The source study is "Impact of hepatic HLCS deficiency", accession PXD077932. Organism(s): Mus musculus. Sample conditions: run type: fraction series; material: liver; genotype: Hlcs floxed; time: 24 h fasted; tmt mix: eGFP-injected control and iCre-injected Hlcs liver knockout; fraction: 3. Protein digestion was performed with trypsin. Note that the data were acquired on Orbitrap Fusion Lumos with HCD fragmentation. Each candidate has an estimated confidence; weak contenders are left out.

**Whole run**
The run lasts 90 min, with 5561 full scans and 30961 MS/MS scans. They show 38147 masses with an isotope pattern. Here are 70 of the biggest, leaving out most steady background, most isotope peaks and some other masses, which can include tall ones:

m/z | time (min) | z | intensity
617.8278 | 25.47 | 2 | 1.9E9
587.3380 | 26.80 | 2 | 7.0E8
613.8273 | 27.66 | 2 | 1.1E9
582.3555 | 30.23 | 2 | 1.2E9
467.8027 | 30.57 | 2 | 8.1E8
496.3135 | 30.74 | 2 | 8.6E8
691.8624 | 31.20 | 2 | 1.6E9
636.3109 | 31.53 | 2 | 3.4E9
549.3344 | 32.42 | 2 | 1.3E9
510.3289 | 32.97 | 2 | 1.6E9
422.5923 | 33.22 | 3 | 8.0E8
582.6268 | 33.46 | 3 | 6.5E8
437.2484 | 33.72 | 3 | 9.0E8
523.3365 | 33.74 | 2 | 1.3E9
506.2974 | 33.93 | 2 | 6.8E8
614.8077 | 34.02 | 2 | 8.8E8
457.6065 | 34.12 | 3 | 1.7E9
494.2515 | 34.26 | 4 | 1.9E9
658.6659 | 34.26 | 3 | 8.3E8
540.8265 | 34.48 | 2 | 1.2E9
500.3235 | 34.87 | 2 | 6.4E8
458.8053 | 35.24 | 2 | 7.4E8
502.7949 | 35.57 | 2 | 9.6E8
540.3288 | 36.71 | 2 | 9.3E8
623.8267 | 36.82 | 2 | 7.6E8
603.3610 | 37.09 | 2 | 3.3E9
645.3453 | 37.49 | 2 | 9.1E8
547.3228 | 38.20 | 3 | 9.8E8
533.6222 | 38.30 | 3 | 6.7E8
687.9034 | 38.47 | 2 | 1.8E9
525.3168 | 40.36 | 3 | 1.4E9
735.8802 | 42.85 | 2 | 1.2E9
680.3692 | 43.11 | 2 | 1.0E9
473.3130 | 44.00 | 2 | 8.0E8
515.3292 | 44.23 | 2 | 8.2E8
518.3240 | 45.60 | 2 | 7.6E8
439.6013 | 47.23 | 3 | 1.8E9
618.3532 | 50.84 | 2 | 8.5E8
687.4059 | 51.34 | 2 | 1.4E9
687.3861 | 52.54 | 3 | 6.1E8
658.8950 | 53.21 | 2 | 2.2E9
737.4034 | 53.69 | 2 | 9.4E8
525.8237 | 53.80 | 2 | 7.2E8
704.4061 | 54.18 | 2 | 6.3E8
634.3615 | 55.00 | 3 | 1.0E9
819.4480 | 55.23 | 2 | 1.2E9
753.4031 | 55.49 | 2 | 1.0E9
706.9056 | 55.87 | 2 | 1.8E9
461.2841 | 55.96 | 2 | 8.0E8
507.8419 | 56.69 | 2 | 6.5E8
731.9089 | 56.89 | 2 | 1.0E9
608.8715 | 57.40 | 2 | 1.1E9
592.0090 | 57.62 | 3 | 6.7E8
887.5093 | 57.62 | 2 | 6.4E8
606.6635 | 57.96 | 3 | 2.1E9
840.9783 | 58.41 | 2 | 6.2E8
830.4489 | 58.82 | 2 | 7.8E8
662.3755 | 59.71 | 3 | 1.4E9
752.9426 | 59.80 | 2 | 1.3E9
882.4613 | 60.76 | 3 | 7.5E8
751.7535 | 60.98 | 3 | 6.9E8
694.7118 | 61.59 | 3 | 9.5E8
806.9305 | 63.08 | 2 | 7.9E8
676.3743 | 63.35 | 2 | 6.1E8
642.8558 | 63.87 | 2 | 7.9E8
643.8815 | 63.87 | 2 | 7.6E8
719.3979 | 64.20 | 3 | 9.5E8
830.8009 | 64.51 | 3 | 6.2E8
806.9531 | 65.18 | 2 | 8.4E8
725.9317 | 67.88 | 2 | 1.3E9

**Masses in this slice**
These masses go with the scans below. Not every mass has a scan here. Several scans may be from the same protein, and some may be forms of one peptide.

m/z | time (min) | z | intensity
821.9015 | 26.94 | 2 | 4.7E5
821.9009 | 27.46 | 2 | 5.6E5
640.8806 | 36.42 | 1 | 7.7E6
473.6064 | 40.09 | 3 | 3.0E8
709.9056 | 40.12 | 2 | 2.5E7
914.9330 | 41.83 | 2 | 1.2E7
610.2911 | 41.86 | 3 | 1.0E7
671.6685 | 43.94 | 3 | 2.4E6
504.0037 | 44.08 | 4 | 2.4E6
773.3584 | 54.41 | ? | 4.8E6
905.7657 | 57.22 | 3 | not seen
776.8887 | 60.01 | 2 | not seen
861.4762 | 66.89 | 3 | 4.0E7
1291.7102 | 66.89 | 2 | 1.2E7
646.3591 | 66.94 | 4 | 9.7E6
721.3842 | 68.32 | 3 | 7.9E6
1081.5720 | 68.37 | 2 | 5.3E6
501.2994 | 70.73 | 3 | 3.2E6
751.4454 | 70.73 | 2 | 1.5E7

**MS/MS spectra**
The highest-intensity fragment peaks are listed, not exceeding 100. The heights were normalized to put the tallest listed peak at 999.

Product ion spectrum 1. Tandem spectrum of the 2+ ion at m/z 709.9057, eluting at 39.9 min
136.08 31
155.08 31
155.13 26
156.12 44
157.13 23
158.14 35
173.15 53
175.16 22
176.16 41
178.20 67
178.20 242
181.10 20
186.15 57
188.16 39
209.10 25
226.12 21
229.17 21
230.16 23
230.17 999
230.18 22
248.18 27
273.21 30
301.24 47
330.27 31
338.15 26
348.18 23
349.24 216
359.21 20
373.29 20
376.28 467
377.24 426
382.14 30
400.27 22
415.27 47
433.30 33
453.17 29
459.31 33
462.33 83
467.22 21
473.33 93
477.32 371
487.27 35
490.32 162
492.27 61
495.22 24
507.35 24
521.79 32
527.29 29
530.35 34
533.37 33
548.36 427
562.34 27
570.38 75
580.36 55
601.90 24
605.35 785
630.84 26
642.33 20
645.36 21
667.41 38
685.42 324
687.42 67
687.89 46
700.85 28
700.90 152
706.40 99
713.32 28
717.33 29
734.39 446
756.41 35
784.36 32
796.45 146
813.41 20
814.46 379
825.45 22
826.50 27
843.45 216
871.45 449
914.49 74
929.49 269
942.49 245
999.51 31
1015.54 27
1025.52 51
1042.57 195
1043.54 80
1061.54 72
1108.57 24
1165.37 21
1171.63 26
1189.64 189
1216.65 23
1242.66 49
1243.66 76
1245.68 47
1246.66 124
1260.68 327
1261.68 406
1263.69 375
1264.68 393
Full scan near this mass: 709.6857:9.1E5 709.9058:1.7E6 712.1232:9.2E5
Fragment matches: y1 at 376.28, y2 at 477.32, y3 at 548.36, y4 at 685.42, y5 at 814.46, y6 at 929.49, y7 at 1042.57, y7(2+) at 521.79, b1 at 377.24, b2 at 490.32, b3 at 605.35, b4 at 734.39, b5 at 871.45, b6 at 942.49, b7 at 1043.54, y2-18 at 459.31, y3-18 at 530.35, y4-18 at 667.41, y5-18 at 796.45, b7-18 at 1025.52, a1 at 349.24, a2 at 462.33, a4 at 706.40, a5 at 843.45, a6 at 914.49, a7 at 1015.54, precursor-18(2+) at 700.90, int(HA) at 209.10, int(EHA) at 338.15, int(DEH) at 382.14, int(DEHA) at 453.17, int(IDEH) at 495.22, whole tag at 230.17
Peptide candidates:
1. (tmt)-FIDEHATK(tmt)	secure, 99%

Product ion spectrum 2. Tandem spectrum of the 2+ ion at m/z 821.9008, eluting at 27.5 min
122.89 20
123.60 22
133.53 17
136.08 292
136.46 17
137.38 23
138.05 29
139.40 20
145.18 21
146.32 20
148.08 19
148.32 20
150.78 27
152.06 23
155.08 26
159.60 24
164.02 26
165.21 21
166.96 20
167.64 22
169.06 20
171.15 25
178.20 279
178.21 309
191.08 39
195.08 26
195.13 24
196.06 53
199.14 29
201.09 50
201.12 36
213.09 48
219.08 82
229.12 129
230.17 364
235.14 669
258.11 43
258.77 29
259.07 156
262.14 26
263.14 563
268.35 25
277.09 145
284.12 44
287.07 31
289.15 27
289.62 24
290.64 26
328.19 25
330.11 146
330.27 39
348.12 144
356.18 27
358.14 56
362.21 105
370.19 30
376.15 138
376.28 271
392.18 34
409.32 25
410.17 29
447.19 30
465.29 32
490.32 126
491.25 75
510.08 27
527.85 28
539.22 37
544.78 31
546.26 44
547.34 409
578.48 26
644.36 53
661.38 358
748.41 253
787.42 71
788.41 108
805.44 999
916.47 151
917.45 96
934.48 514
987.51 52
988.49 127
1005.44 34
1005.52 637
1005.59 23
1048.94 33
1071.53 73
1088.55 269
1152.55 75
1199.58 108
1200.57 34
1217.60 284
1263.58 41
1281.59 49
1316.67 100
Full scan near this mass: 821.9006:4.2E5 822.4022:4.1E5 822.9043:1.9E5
Fragment matches: y1 at 376.28, y2 at 490.32, y3 at 547.34, y4 at 661.38, y5 at 748.41, y6 at 805.44, y7 at 934.48, y8 at 1005.52, y9 at 1152.55, y10 at 1281.59, b2 at 263.14, b3 at 362.21, b4 at 491.25, y4-17 at 644.36, y6-18 at 787.42, y6-17 at 788.41, y7-18 at 916.47, y7-17 at 917.45, y8-18 at 987.51, y8-17 at 988.49, y9-64 at 1088.55, y10-64 at 1217.60, y10-18 at 1263.58, y11-64 at 1316.67, a2 at 235.14, int(VV-28) at 171.15, int(M(ox)A-28) at 191.08, int(VV) at 199.14, int(AE) at 201.09, int(VE-28) at 201.12, int(M(ox)A) at 219.08, int(VE) at 229.12, int(AEG) at 258.11, int(EM(ox)-18) at 259.07, int(EM(ox)) at 277.09, int(VVE) at 328.19, int(EM(ox)A-18) at 330.11, int(EM(ox)A) at 348.12, int(VEM(ox)-18) at 358.14, int(VEM(ox)) at 376.15, int(VEM(ox)A) at 447.19, imm Y at 136.08, whole tag at 230.17
Peptide candidates:
1. YVVEM(ox)AEGSNGNK(tmt)	secure, 99%

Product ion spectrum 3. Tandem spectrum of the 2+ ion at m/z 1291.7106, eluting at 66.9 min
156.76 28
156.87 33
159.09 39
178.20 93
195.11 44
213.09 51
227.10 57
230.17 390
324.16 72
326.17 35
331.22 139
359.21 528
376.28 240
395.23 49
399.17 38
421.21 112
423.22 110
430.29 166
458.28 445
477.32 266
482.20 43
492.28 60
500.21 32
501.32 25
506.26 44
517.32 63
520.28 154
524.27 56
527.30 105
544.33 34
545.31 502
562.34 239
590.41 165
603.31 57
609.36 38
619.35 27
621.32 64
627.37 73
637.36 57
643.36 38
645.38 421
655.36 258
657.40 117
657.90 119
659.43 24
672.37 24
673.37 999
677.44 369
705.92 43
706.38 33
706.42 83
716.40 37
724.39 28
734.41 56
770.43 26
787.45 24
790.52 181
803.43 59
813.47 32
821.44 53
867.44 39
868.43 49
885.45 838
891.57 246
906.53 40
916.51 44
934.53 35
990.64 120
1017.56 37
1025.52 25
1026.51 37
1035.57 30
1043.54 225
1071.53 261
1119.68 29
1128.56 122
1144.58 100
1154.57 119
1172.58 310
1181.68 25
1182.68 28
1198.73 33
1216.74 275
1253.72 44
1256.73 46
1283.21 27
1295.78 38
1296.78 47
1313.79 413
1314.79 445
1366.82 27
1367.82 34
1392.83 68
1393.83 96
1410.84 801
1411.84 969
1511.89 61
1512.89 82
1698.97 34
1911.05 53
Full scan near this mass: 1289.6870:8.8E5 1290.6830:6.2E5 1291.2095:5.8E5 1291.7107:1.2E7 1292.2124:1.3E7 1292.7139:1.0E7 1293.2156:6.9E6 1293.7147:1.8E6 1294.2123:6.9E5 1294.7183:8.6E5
Fragment matches: y1 at 376.28, y2 at 477.32, y3 at 590.41, y4 at 677.44, y5 at 790.52, y6 at 891.57, y7 at 990.64, y8 at 1119.68, y9 at 1216.74, y10 at 1313.79, y10(2+) at 657.40, y11 at 1410.84, y11(2+) at 705.92, y12 at 1511.89, b1 at 359.21, b2 at 458.28, b3 at 545.31, b4 at 673.37, b5 at 770.43, b6 at 885.45, b7 at 1071.53, b8 at 1172.58, y4-18 at 659.43, y9-18 at 1198.73, y10-18 at 1295.78, y11-18 at 1392.83, b3-18 at 527.30, b4-18 at 655.36, b6-18 at 867.44, b6-17 at 868.43, b8-18 at 1154.57, a1 at 331.22, a2 at 430.29, a3 at 517.32, a4 at 645.38, a7 at 1043.54, a8 at 1144.58, precursor-17(2+) at 1283.21, int(PP) at 195.11, int(PD) at 213.09, int(PE) at 227.10, int(PPE) at 324.16, int(PEV) at 326.17, int(PDW) at 399.17, int(PPPE) at 421.21, int(PPEV) at 423.22, int(PDWT) at 500.21, int(PPPEV) at 520.28, int(PPEVT) at 524.27, int(PPPEVT) at 621.32, int(PPEVTL) at 637.36, imm W at 159.09, whole tag at 230.17, y10(2+)+i at 657.90, y10-18+i at 1296.78, y10+i at 1314.79, y11-18+i at 1393.83, y11+i at 1411.84, y12+i at 1512.89
Peptide candidates:
1. (tmt)-EVSQPDWTPPPEVTLSLTK(tmt)	secure, 99%

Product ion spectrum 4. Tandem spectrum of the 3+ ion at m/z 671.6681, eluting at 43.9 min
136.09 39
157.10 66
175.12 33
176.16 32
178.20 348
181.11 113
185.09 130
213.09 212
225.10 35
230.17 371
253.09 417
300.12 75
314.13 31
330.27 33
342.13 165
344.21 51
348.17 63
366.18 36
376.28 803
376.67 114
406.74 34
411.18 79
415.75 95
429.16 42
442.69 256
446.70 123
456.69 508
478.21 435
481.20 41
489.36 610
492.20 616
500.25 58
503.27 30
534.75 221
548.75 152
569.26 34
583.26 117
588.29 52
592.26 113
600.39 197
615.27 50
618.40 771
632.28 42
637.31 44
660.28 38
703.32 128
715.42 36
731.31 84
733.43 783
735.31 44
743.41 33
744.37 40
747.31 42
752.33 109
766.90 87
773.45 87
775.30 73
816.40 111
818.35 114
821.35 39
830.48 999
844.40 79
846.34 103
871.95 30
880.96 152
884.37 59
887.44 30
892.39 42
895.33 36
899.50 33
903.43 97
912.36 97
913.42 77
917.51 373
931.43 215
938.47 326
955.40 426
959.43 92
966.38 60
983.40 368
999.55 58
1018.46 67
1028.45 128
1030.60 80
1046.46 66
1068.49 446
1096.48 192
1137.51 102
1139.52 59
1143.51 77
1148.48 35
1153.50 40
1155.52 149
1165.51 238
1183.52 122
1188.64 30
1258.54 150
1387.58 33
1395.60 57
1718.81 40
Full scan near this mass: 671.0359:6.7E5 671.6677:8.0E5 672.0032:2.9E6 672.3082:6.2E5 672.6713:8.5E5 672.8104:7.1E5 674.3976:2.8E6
Fragment matches: y1 at 376.28, y2 at 489.36, y3 at 618.40, y4 at 733.43, y5 at 830.48, y5(2+) at 415.75, y6 at 917.51, y7 at 1030.60, y11(2+) at 766.90, y13(2+) at 880.96, y14(2+) at 938.47, b2 at 253.09, b3 at 366.18, b4 at 481.20, b5 at 637.31, b6 at 752.33, b6(2+) at 376.67, b7 at 912.36, b7(2+) at 456.69, b8 at 983.40, b8(2+) at 492.20, b9 at 1096.48, b9(2+) at 548.75, b10 at 1183.52, b10(2+) at 592.26, b12 at 1395.60, y3-18 at 600.39, y4-18 at 715.42, y5-18(2+) at 406.74, y6-18 at 899.50, y13-18(2+) at 871.95, b3-18 at 348.17, b6-17 at 735.31, b7-17 at 895.33, b8-17 at 966.38, b10-18 at 1165.51, b10-18(2+) at 583.26, a2 at 225.10, a7 at 884.37, a8 at 955.40, a9 at 1068.49, a10 at 1155.52, int(SP-28) at 157.10, int(SP) at 185.09, int(PD) at 213.09, int(SPD) at 300.12, int(PDE) at 342.13, int(SPDE) at 429.16, int(DLDR) at 500.25, whole tag at 230.17
Peptide candidates:
1. HDLDRDC(cam)ALSPDELK(tmt)	secure, 99%

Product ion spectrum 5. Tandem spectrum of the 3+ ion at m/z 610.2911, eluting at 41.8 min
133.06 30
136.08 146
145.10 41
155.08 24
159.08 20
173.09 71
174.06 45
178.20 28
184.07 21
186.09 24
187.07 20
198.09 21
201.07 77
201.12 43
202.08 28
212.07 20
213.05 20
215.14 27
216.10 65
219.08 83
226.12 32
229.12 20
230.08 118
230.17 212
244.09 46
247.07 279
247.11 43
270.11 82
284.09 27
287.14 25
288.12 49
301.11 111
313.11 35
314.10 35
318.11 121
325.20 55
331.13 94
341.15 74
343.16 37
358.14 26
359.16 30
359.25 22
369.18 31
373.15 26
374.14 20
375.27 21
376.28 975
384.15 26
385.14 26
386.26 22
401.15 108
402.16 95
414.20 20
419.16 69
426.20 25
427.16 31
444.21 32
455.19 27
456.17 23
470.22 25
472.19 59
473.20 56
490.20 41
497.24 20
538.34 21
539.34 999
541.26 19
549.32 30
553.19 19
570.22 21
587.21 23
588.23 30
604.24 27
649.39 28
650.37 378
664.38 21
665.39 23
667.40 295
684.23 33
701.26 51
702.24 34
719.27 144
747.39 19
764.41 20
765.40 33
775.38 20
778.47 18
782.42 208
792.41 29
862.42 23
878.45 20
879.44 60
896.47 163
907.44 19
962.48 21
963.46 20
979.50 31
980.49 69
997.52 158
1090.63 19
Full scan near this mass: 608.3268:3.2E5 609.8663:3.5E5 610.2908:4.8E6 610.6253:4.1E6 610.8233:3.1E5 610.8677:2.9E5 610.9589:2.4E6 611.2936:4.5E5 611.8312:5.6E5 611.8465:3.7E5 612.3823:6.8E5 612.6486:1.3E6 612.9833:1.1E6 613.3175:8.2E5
Fragment matches: y1 at 376.28, y2 at 539.34, y3 at 667.40, y4 at 782.42, y5 at 896.47, y6 at 997.52, b2 at 247.07, b3 at 318.11, b4 at 419.16, b5 at 490.20, b6 at 604.24, b7 at 719.27, y1-17 at 359.25, y3-18 at 649.39, y3-17 at 650.37, y4-18 at 764.41, y4-17 at 765.40, y5-18 at 878.45, y5-17 at 879.44, y6-18 at 979.50, y6-17 at 980.49, b4-18 at 401.15, b5-18 at 472.19, b6-17 at 587.21, b7-18 at 701.26, b7-17 at 702.24, a2 at 219.08, int(AT-28) at 145.10, int(AT-18) at 155.08, int(DA-28) at 159.08, int(AT) at 173.09, int(AN) at 186.09, int(DA) at 187.07, int(TN-18) at 198.09, int(DI-28) at 201.12, int(ND-28) at 202.08, int(IT) at 215.14, int(TN) at 216.10, int(DI) at 229.12, int(ND) at 230.08, int(DQ) at 244.09, int(DAT-18) at 270.11, int(TAN) at 287.14, int(DAT) at 288.12, int(AND) at 301.11, int(TND-18) at 313.11, int(TND) at 331.13, int(NDI) at 343.16, int(NDQ) at 358.14, int(DATA) at 359.16, int(TAND) at 402.16, int(ANDI) at 414.20, int(NDIT) at 444.21, imm Y at 136.08, whole tag at 230.17
Peptide candidates:
1. MDATANDITNDQYK(tmt)	secure, 99%

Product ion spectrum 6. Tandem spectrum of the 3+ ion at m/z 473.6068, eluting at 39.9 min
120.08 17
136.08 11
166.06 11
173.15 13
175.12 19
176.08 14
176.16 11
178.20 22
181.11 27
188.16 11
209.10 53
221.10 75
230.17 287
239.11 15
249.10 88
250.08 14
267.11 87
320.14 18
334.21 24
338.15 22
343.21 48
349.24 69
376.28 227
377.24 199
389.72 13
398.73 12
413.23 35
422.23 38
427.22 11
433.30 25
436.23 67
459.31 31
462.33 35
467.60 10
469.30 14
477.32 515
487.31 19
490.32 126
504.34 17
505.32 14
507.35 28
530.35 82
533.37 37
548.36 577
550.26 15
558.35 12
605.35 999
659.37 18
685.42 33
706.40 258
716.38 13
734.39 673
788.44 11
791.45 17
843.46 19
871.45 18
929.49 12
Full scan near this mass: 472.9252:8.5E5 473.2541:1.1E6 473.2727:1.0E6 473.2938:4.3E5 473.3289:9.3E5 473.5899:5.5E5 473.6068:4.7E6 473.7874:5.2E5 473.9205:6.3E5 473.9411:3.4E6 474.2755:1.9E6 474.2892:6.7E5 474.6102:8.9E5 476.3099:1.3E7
Same neutral mass as scan 1, in a different charge state and at about the same time. Recurring here: that scan's b3, b4, b5, y1, y2, y3, y4 and y6.
Fragment matches: y1 at 376.28, y2 at 477.32, y3 at 548.36, y4 at 685.42, y4(2+) at 343.21, y6 at 929.49, b1 at 377.24, b2 at 490.32, b3 at 605.35, b4 at 734.39, b5 at 871.45, b5(2+) at 436.23, y2-18 at 459.31, y3-18 at 530.35, y4-18(2+) at 334.21, y5-18(2+) at 398.73, b4-18 at 716.38, b5-18(2+) at 427.22, a1 at 349.24, a2 at 462.33, a4 at 706.40, a5 at 843.46, precursor-18(3+) at 467.60, int(HA-28) at 181.11, int(HA) at 209.10, int(EH-28) at 239.11, int(EH-18) at 249.10, int(EH) at 267.11, int(EHA-18) at 320.14, int(EHA) at 338.15, imm F at 120.08, whole tag at 230.17
Peptide candidates:
1. (tmt)-FIDEHATK(tmt)	secure, 99%

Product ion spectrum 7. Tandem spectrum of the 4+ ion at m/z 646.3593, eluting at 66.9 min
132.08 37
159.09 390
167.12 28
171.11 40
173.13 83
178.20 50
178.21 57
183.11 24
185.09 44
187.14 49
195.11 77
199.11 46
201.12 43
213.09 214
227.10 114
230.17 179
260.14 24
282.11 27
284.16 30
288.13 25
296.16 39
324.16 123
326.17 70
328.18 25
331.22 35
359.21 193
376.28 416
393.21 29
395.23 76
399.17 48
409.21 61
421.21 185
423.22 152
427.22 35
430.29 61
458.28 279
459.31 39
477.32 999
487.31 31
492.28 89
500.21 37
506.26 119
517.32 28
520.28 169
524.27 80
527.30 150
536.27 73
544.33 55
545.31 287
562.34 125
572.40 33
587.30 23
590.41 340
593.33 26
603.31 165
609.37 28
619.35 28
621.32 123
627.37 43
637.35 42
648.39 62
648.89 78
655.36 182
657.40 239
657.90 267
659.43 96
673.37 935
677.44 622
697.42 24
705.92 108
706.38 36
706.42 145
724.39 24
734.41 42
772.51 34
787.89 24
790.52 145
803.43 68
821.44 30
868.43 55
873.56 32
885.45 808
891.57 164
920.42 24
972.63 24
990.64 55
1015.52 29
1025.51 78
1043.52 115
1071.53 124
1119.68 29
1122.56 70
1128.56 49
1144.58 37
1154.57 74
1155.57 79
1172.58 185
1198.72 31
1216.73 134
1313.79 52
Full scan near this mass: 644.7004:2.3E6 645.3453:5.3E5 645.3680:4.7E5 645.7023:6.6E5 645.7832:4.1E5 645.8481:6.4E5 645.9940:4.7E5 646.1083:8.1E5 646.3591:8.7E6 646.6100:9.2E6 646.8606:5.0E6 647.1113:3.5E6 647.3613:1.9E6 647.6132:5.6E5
The same neutral mass as scan 3, in a different charge state and at about the same time. Shared peaks include scan 3's y5, y6, y7, y8, y9, y10, y10(2+) and y11(2+).
Fragment matches: y1 at 376.28, y2 at 477.32, y3 at 590.41, y4 at 677.44, y5 at 790.52, y6 at 891.57, y7 at 990.64, y8 at 1119.68, y9 at 1216.73, y10 at 1313.79, y10(2+) at 657.40, y11(2+) at 705.92, b1 at 359.21, b2 at 458.28, b3 at 545.31, b4 at 673.37, b6 at 885.45, b7 at 1071.53, b8 at 1172.58, y2-18 at 459.31, y3-18 at 572.40, y4-18 at 659.43, y5-18 at 772.51, y6-18 at 873.56, y7-18 at 972.63, y7-17(2+) at 487.31, y9-18 at 1198.72, y10-18(2+) at 648.39, b3-18 at 527.30, b4-18 at 655.36, b6-17 at 868.43, b8-18 at 1154.57, a1 at 331.22, a2 at 430.29, a3 at 517.32, a8 at 1144.58, int(PP-28) at 167.12, int(TP-28) at 171.11, int(VT-28) at 173.13, int(VT-18) at 183.11, int(PD-28) at 185.09, int(PP) at 195.11, int(TP) at 199.11, int(VT) at 201.12, int(PD) at 213.09, int(PE) at 227.10, int(WT-28) at 260.14, int(WT) at 288.13, int(TPP) at 296.16, int(PPE) at 324.16, int(PEV) at 326.17, int(TPPP) at 393.21, int(PDW) at 399.17, int(PPPE) at 421.21, int(PPEV) at 423.22, int(PEVT) at 427.22, int(PDWT) at 500.21, int(PPPEV) at 520.28, int(PPEVT) at 524.27, int(PPPEVT) at 621.32, int(PPEVTL) at 637.35, imm W at 159.09, whole tag at 230.17, y10-18(2+)+i at 648.89, y10(2+)+i at 657.90, y11(2+)+i at 706.42, b8-18+i at 1155.57
Peptide candidates:
1. (tmt)-EVSQPDWTPPPEVTLSLTK(tmt)	secure, 99%

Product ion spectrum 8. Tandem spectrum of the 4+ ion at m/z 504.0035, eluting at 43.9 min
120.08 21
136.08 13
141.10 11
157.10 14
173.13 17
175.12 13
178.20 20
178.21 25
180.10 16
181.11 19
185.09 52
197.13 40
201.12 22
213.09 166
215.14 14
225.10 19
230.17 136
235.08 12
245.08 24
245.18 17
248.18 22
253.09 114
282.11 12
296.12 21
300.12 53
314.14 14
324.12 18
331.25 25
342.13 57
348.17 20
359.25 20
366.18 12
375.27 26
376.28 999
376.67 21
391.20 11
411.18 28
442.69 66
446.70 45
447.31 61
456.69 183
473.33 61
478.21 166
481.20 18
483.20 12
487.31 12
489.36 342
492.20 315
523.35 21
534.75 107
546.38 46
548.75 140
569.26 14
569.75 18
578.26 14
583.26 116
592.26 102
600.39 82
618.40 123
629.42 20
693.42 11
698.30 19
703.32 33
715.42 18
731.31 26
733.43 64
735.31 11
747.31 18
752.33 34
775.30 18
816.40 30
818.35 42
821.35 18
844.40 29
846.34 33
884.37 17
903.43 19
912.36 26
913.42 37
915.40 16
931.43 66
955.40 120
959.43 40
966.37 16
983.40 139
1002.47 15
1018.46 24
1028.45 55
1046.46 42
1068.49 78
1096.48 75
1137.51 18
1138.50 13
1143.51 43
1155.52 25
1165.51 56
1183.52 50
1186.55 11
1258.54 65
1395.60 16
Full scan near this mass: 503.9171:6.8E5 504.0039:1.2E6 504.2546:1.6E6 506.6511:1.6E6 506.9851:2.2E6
The same neutral mass as scan 4, in a different charge state and at about the same time. Recurring here: that scan's b9(2+), b10, b10(2+), b12, y1, y2, y3 and y4.
Fragment matches: y1 at 376.28, y2 at 489.36, y2(2+) at 245.18, y3 at 618.40, y4 at 733.43, b2 at 253.09, b3 at 366.18, b4 at 481.20, b6 at 752.33, b6(2+) at 376.67, b7 at 912.36, b7(2+) at 456.69, b8 at 983.40, b8(2+) at 492.20, b9 at 1096.48, b9(2+) at 548.75, b10 at 1183.52, b10(2+) at 592.26, b12 at 1395.60, b12(2+) at 698.30, y1-17 at 359.25, y3-18 at 600.39, y4-18 at 715.42, b2-18 at 235.08, b3-18 at 348.17, b6-17 at 735.31, b8-17 at 966.37, b8-18(2+) at 483.20, b10-18 at 1165.51, b10-18(2+) at 583.26, a2 at 225.10, a7 at 884.37, a8 at 955.40, a9 at 1068.49, a10 at 1155.52, int(SP-28) at 157.10, int(LS-28) at 173.13, int(SP) at 185.09, int(LS) at 201.12, int(PD) at 213.09, int(DE) at 245.08, int(SPD-18) at 282.11, int(SPD) at 300.12, int(PDE-18) at 324.12, int(PDE) at 342.13, whole tag at 230.17
Peptide candidates:
1. HDLDRDC(cam)ALSPDELK(tmt)	secure, 99%

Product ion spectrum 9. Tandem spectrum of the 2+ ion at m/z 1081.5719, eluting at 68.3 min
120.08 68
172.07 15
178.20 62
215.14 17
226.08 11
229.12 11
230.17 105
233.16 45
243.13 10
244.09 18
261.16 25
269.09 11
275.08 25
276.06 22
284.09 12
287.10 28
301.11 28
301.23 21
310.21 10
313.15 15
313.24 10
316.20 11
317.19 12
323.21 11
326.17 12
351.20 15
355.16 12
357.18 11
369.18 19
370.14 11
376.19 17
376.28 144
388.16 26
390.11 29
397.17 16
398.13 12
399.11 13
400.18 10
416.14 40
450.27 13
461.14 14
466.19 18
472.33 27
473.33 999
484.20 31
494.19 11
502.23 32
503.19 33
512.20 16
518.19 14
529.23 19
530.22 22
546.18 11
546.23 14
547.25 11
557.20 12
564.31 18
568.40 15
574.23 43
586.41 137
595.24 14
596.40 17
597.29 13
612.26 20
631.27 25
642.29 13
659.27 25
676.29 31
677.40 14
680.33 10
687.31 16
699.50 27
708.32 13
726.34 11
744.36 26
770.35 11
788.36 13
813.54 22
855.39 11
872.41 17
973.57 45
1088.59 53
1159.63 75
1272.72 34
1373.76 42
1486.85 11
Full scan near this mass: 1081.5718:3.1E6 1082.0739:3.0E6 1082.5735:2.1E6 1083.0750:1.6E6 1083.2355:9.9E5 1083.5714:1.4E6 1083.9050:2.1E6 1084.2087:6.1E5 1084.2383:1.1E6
Fragment matches: y1 at 376.28, y2 at 473.33, y3 at 586.41, y4 at 699.50, y5 at 813.54, y6 at 973.57, y7 at 1088.59, y8 at 1159.63, y9 at 1272.72, y10 at 1373.76, y11 at 1486.85, b2 at 261.16, b3 at 376.19, b5 at 547.25, b6 at 676.29, y3-18 at 568.40, b5-17 at 530.22, b6-17 at 659.27, b8-18 at 872.41, a2 at 233.16, int(GN) at 172.07, int(LT) at 215.14, int(NE-18) at 226.08, int(LD) at 229.12, int(EL) at 243.13, int(NE) at 244.09, int(C(cam)N) at 275.08, int(DC(cam)) at 276.06, int(DGN) at 287.10, int(GNE) at 301.11, int(NEL) at 357.18, int(C(cam)NL) at 388.16, int(DC(cam)N) at 390.11, int(LDGN) at 400.18, int(DGNE) at 416.14, int(ADC(cam)N) at 461.14, int(DC(cam)NL) at 503.19, imm F at 120.08, whole tag at 230.17
Peptide candidates:
1. FLDGNELTLADC(cam)NLLPK(tmt)	secure, 99%

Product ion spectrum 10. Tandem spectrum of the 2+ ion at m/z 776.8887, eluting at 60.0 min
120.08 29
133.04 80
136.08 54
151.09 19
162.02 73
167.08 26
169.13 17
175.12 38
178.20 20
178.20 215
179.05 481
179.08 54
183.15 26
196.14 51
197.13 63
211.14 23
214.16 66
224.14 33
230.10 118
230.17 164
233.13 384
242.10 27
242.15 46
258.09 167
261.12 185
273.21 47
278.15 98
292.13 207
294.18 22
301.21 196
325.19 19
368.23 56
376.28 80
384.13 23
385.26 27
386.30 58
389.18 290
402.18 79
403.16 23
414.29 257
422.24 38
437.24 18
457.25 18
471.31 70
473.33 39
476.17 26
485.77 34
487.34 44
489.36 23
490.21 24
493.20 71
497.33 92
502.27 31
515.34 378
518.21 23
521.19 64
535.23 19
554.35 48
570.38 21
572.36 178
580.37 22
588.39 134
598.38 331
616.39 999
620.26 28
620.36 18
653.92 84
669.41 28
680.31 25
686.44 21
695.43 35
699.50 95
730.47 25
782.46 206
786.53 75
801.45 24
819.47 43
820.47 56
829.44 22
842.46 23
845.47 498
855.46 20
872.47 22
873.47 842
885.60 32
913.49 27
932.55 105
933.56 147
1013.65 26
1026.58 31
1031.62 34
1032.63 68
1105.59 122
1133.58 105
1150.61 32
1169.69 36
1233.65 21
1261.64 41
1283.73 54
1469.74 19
Fragment matches: y1 at 179.05, y2 at 292.13, y5 at 680.31, b1 at 301.21, b2 at 414.29, b3 at 515.34, b4 at 616.39, b6 at 873.47, b8 at 1133.58, b9 at 1261.64, y3-18 at 402.18, y3-17 at 403.16, b3-18 at 497.33, b4-18 at 598.38, b5-18 at 695.43, b6-18 at 855.46, a1 at 273.21, a2 at 386.30, a3 at 487.34, a4 at 588.39, a6 at 845.47, a8 at 1105.59, a9 at 1233.65, int(QL-28) at 214.16, int(PC(cam)-28) at 230.10, int(PY-28) at 233.13, int(QL) at 242.15, int(PC(cam)) at 258.09, int(PY) at 261.12, int(PYQ) at 389.18, int(PYQL) at 502.27, int(PC(cam)PY) at 518.21, imm C(cam) at 133.04, imm Y at 136.08, whole tag at 230.17
Peptide candidates:
1. (tmt)-ALTTPC(cam)PYQLC(cam)	secure, 99%

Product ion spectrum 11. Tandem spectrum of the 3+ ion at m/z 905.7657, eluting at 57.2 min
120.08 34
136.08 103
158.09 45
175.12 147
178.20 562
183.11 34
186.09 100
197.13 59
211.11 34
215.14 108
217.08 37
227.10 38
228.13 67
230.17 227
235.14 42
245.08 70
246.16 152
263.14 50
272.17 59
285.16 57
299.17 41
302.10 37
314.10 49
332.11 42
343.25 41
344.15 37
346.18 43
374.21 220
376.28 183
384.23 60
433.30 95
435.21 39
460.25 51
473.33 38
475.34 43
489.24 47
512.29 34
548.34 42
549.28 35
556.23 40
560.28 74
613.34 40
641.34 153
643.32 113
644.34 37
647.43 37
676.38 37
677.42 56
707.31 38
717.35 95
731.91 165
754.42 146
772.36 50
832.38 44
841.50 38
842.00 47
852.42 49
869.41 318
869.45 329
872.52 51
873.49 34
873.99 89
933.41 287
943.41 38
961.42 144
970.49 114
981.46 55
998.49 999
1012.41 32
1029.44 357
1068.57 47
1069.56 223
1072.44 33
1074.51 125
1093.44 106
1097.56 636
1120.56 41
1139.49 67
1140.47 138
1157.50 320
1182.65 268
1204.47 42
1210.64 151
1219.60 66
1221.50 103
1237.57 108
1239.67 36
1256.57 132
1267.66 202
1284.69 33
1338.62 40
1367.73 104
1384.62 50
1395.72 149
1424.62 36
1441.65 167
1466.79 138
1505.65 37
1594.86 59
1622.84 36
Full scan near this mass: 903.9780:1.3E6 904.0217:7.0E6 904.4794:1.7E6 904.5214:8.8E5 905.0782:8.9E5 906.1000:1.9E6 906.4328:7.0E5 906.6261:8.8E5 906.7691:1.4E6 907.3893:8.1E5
Fragment matches: y1 at 175.12, y2 at 246.16, y3 at 374.21, y4 at 489.24, y5 at 560.28, y6 at 707.31, y8 at 933.41, y9 at 1093.44, y10 at 1221.50, y13 at 1505.65, b3 at 384.23, b4 at 512.29, b5 at 641.34, b6 at 754.42, b7 at 869.45, b8 at 998.49, b9 at 1097.56, b9(2+) at 549.28, b10 at 1210.64, b11 at 1267.66, b12 at 1395.72, b14 at 1622.84, y1-17 at 158.09, y6-64 at 643.32, y7-64 at 772.36, y8-64 at 869.41, y9-64 at 1029.44, y10-64 at 1157.50, y10-17 at 1204.47, y11-64 at 1256.57, y12-64 at 1384.62, y13-64 at 1441.65, b2-17(2+) at 120.08, b7-17 at 852.42, b8-17 at 981.46, a5 at 613.34, a8 at 970.49, a9 at 1069.56, a10 at 1182.65, a11 at 1239.67, a12 at 1367.73, a14 at 1594.86, int(GQV) at 285.16, int(IGQ) at 299.17, int(DEV) at 344.15
Peptide candidates:
1. RVQQEIDEVIGQVQC(cam)PEM(ox)ADQAR	secure, 99%

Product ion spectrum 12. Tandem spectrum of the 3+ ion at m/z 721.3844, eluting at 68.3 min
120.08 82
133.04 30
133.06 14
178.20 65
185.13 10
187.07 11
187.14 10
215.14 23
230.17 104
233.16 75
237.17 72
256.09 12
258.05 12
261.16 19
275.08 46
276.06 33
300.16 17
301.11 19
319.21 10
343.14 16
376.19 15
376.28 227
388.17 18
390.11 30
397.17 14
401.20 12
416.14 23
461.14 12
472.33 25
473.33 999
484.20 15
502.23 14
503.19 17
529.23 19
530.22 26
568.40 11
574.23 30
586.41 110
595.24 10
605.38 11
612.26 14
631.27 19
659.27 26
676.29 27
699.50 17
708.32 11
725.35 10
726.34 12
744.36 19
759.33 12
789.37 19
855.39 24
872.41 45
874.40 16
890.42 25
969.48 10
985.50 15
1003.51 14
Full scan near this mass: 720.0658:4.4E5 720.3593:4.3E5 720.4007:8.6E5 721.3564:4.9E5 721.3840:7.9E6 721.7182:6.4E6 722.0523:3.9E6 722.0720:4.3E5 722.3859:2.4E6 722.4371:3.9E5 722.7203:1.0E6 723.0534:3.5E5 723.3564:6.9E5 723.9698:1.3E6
The same neutral mass as scan 9, at another charge and at about the same time. Recurring here: that scan's b2, b3, b6, y1, y2, y3 and y4.
Fragment matches: y1 at 376.28, y2 at 473.33, y2(2+) at 237.17, y3 at 586.41, y4 at 699.50, b2 at 261.16, b3 at 376.19, b6 at 676.29, b7 at 789.37, b8 at 890.42, b9 at 1003.51, y3-18 at 568.40, b5-17 at 530.22, b6-17 at 659.27, b8-18 at 872.41, b9-18 at 985.50, a2 at 233.16, int(LA) at 185.13, int(AD) at 187.07, int(LT-28) at 187.14, int(LT) at 215.14, int(C(cam)N) at 275.08, int(DC(cam)) at 276.06, int(LAD) at 300.16, int(GNE) at 301.11, int(C(cam)NL) at 388.17, int(DC(cam)N) at 390.11, int(TLAD) at 401.20, int(DGNE) at 416.14, int(ADC(cam)N) at 461.14, int(DC(cam)NL) at 503.19, imm F at 120.08, imm C(cam) at 133.04, whole tag at 230.17
Peptide candidates:
1. FLDGNELTLADC(cam)NLLPK(tmt)	secure, 99%

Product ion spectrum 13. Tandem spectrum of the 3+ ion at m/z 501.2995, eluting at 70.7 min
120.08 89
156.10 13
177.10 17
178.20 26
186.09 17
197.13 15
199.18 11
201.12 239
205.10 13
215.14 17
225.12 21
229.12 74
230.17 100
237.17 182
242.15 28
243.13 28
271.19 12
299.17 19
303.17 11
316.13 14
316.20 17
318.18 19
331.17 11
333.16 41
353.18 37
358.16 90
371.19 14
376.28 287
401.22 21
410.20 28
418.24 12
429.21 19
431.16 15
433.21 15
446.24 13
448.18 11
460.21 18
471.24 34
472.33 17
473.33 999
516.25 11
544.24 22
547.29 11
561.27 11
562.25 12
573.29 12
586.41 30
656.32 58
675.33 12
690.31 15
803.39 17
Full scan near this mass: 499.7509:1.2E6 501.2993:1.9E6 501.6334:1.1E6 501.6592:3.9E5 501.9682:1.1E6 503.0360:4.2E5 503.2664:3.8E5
Fragment matches: y1 at 376.28, y2 at 473.33, y2(2+) at 237.17, y3 at 586.41, b2 at 229.12, b3 at 358.16, b4 at 471.24, b6 at 656.32, b7 at 803.39, a2 at 201.12, int(GF-28) at 177.10, int(QG) at 186.09, int(GF) at 205.10, int(IE-28) at 215.14, int(IE-18) at 225.12, int(LQ) at 242.15, int(IE) at 243.13, int(LQG) at 299.17, int(GFL) at 318.18, int(QGF) at 333.16, int(ELQ-18) at 353.18, int(ELQ) at 371.19, int(LQGF) at 446.24, imm F at 120.08, whole tag at 230.17
Peptide candidates:
1. DIELQGFLIPK(tmt)	secure, 99%

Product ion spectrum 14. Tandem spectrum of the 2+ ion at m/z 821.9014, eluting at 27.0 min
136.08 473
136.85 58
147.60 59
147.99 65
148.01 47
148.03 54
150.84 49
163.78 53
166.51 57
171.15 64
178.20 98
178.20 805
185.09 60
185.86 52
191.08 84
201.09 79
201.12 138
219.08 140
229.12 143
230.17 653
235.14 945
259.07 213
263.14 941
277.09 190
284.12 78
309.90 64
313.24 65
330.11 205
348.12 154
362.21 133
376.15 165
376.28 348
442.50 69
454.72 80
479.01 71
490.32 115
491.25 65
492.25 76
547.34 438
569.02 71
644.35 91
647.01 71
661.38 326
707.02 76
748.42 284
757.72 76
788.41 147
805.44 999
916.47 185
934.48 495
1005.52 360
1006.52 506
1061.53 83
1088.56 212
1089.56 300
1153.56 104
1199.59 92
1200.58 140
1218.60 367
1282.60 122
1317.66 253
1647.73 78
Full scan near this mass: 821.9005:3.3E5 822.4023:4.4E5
Same precursor as scan 2 and at about the same time. Shared peaks include that scan's y1, y2, y3, y4, y5, y6, y7 and y8.
Fragment matches: y1 at 376.28, y2 at 490.32, y3 at 547.34, y4 at 661.38, y5 at 748.42, y6 at 805.44, y7 at 934.48, y8 at 1005.52, b2 at 263.14, b3 at 362.21, b4 at 491.25, y4-17 at 644.35, y6-17 at 788.41, y7-18 at 916.47, y9-64 at 1088.56, a2 at 235.14, int(M(ox)A-28) at 191.08, int(AE) at 201.09, int(VE-28) at 201.12, int(M(ox)A) at 219.08, int(VE) at 229.12, int(EM(ox)-18) at 259.07, int(EM(ox)) at 277.09, int(EM(ox)A-18) at 330.11, int(EM(ox)A) at 348.12, int(VEM(ox)) at 376.15, imm Y at 136.08, whole tag at 230.17
Peptide candidates:
1. YVVEM(ox)AEGSNGNK(tmt)	secure, 99%

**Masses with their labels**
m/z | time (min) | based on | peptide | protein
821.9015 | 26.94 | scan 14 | YVVEM(ox)AEGSNGNK(tmt) | Fndc3a
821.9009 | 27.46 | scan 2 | YVVEM(ox)AEGSNGNK(tmt) | Fndc3a
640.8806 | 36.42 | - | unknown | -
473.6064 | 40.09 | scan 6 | (tmt)-FIDEHATK(tmt) | Pdia4
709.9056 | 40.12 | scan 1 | (tmt)-FIDEHATK(tmt) | Pdia4
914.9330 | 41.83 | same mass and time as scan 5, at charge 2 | MDATANDITNDQYK(tmt) | Pdia4
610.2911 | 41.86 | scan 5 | MDATANDITNDQYK(tmt) | Pdia4
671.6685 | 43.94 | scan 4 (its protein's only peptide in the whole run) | HDLDRDC(cam)ALSPDELK(tmt) | Rhot1 (rests on one peptide)
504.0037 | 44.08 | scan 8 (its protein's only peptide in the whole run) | HDLDRDC(cam)ALSPDELK(tmt) | Rhot1 (rests on one peptide)
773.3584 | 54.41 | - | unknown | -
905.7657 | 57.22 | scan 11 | RVQQEIDEVIGQVQC(cam)PEM(ox)ADQAR | Cyp2d22
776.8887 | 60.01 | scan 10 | (tmt)-ALTTPC(cam)PYQLC(cam) | Cyp2d22
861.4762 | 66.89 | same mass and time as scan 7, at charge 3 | (tmt)-EVSQPDWTPPPEVTLSLTK(tmt) | Pdia4
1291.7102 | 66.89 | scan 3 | (tmt)-EVSQPDWTPPPEVTLSLTK(tmt) | Pdia4
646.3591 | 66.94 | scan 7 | (tmt)-EVSQPDWTPPPEVTLSLTK(tmt) | Pdia4
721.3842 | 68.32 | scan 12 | FLDGNELTLADC(cam)NLLPK(tmt) | Clic1
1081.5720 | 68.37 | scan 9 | FLDGNELTLADC(cam)NLLPK(tmt) | Clic1
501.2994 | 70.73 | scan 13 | DIELQGFLIPK(tmt) | Cyp2d22
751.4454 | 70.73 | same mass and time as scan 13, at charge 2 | DIELQGFLIPK(tmt) | Cyp2d22

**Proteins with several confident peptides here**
- Scans 1, 3, 5, 6 and 7: 3 peptides of Protein disulfide-isomerase A4 (Pdia4, P08003). These scans cover residues 159-177, 576-589 and 623-630 of its 638 residues.
- Scans 10, 11 and 13: 3 peptides of Cytochrome P450 (Cyp2d22, Q9JKY7). These scans cover residues 333-355, 384-394 and 486-496 of its 500 residues.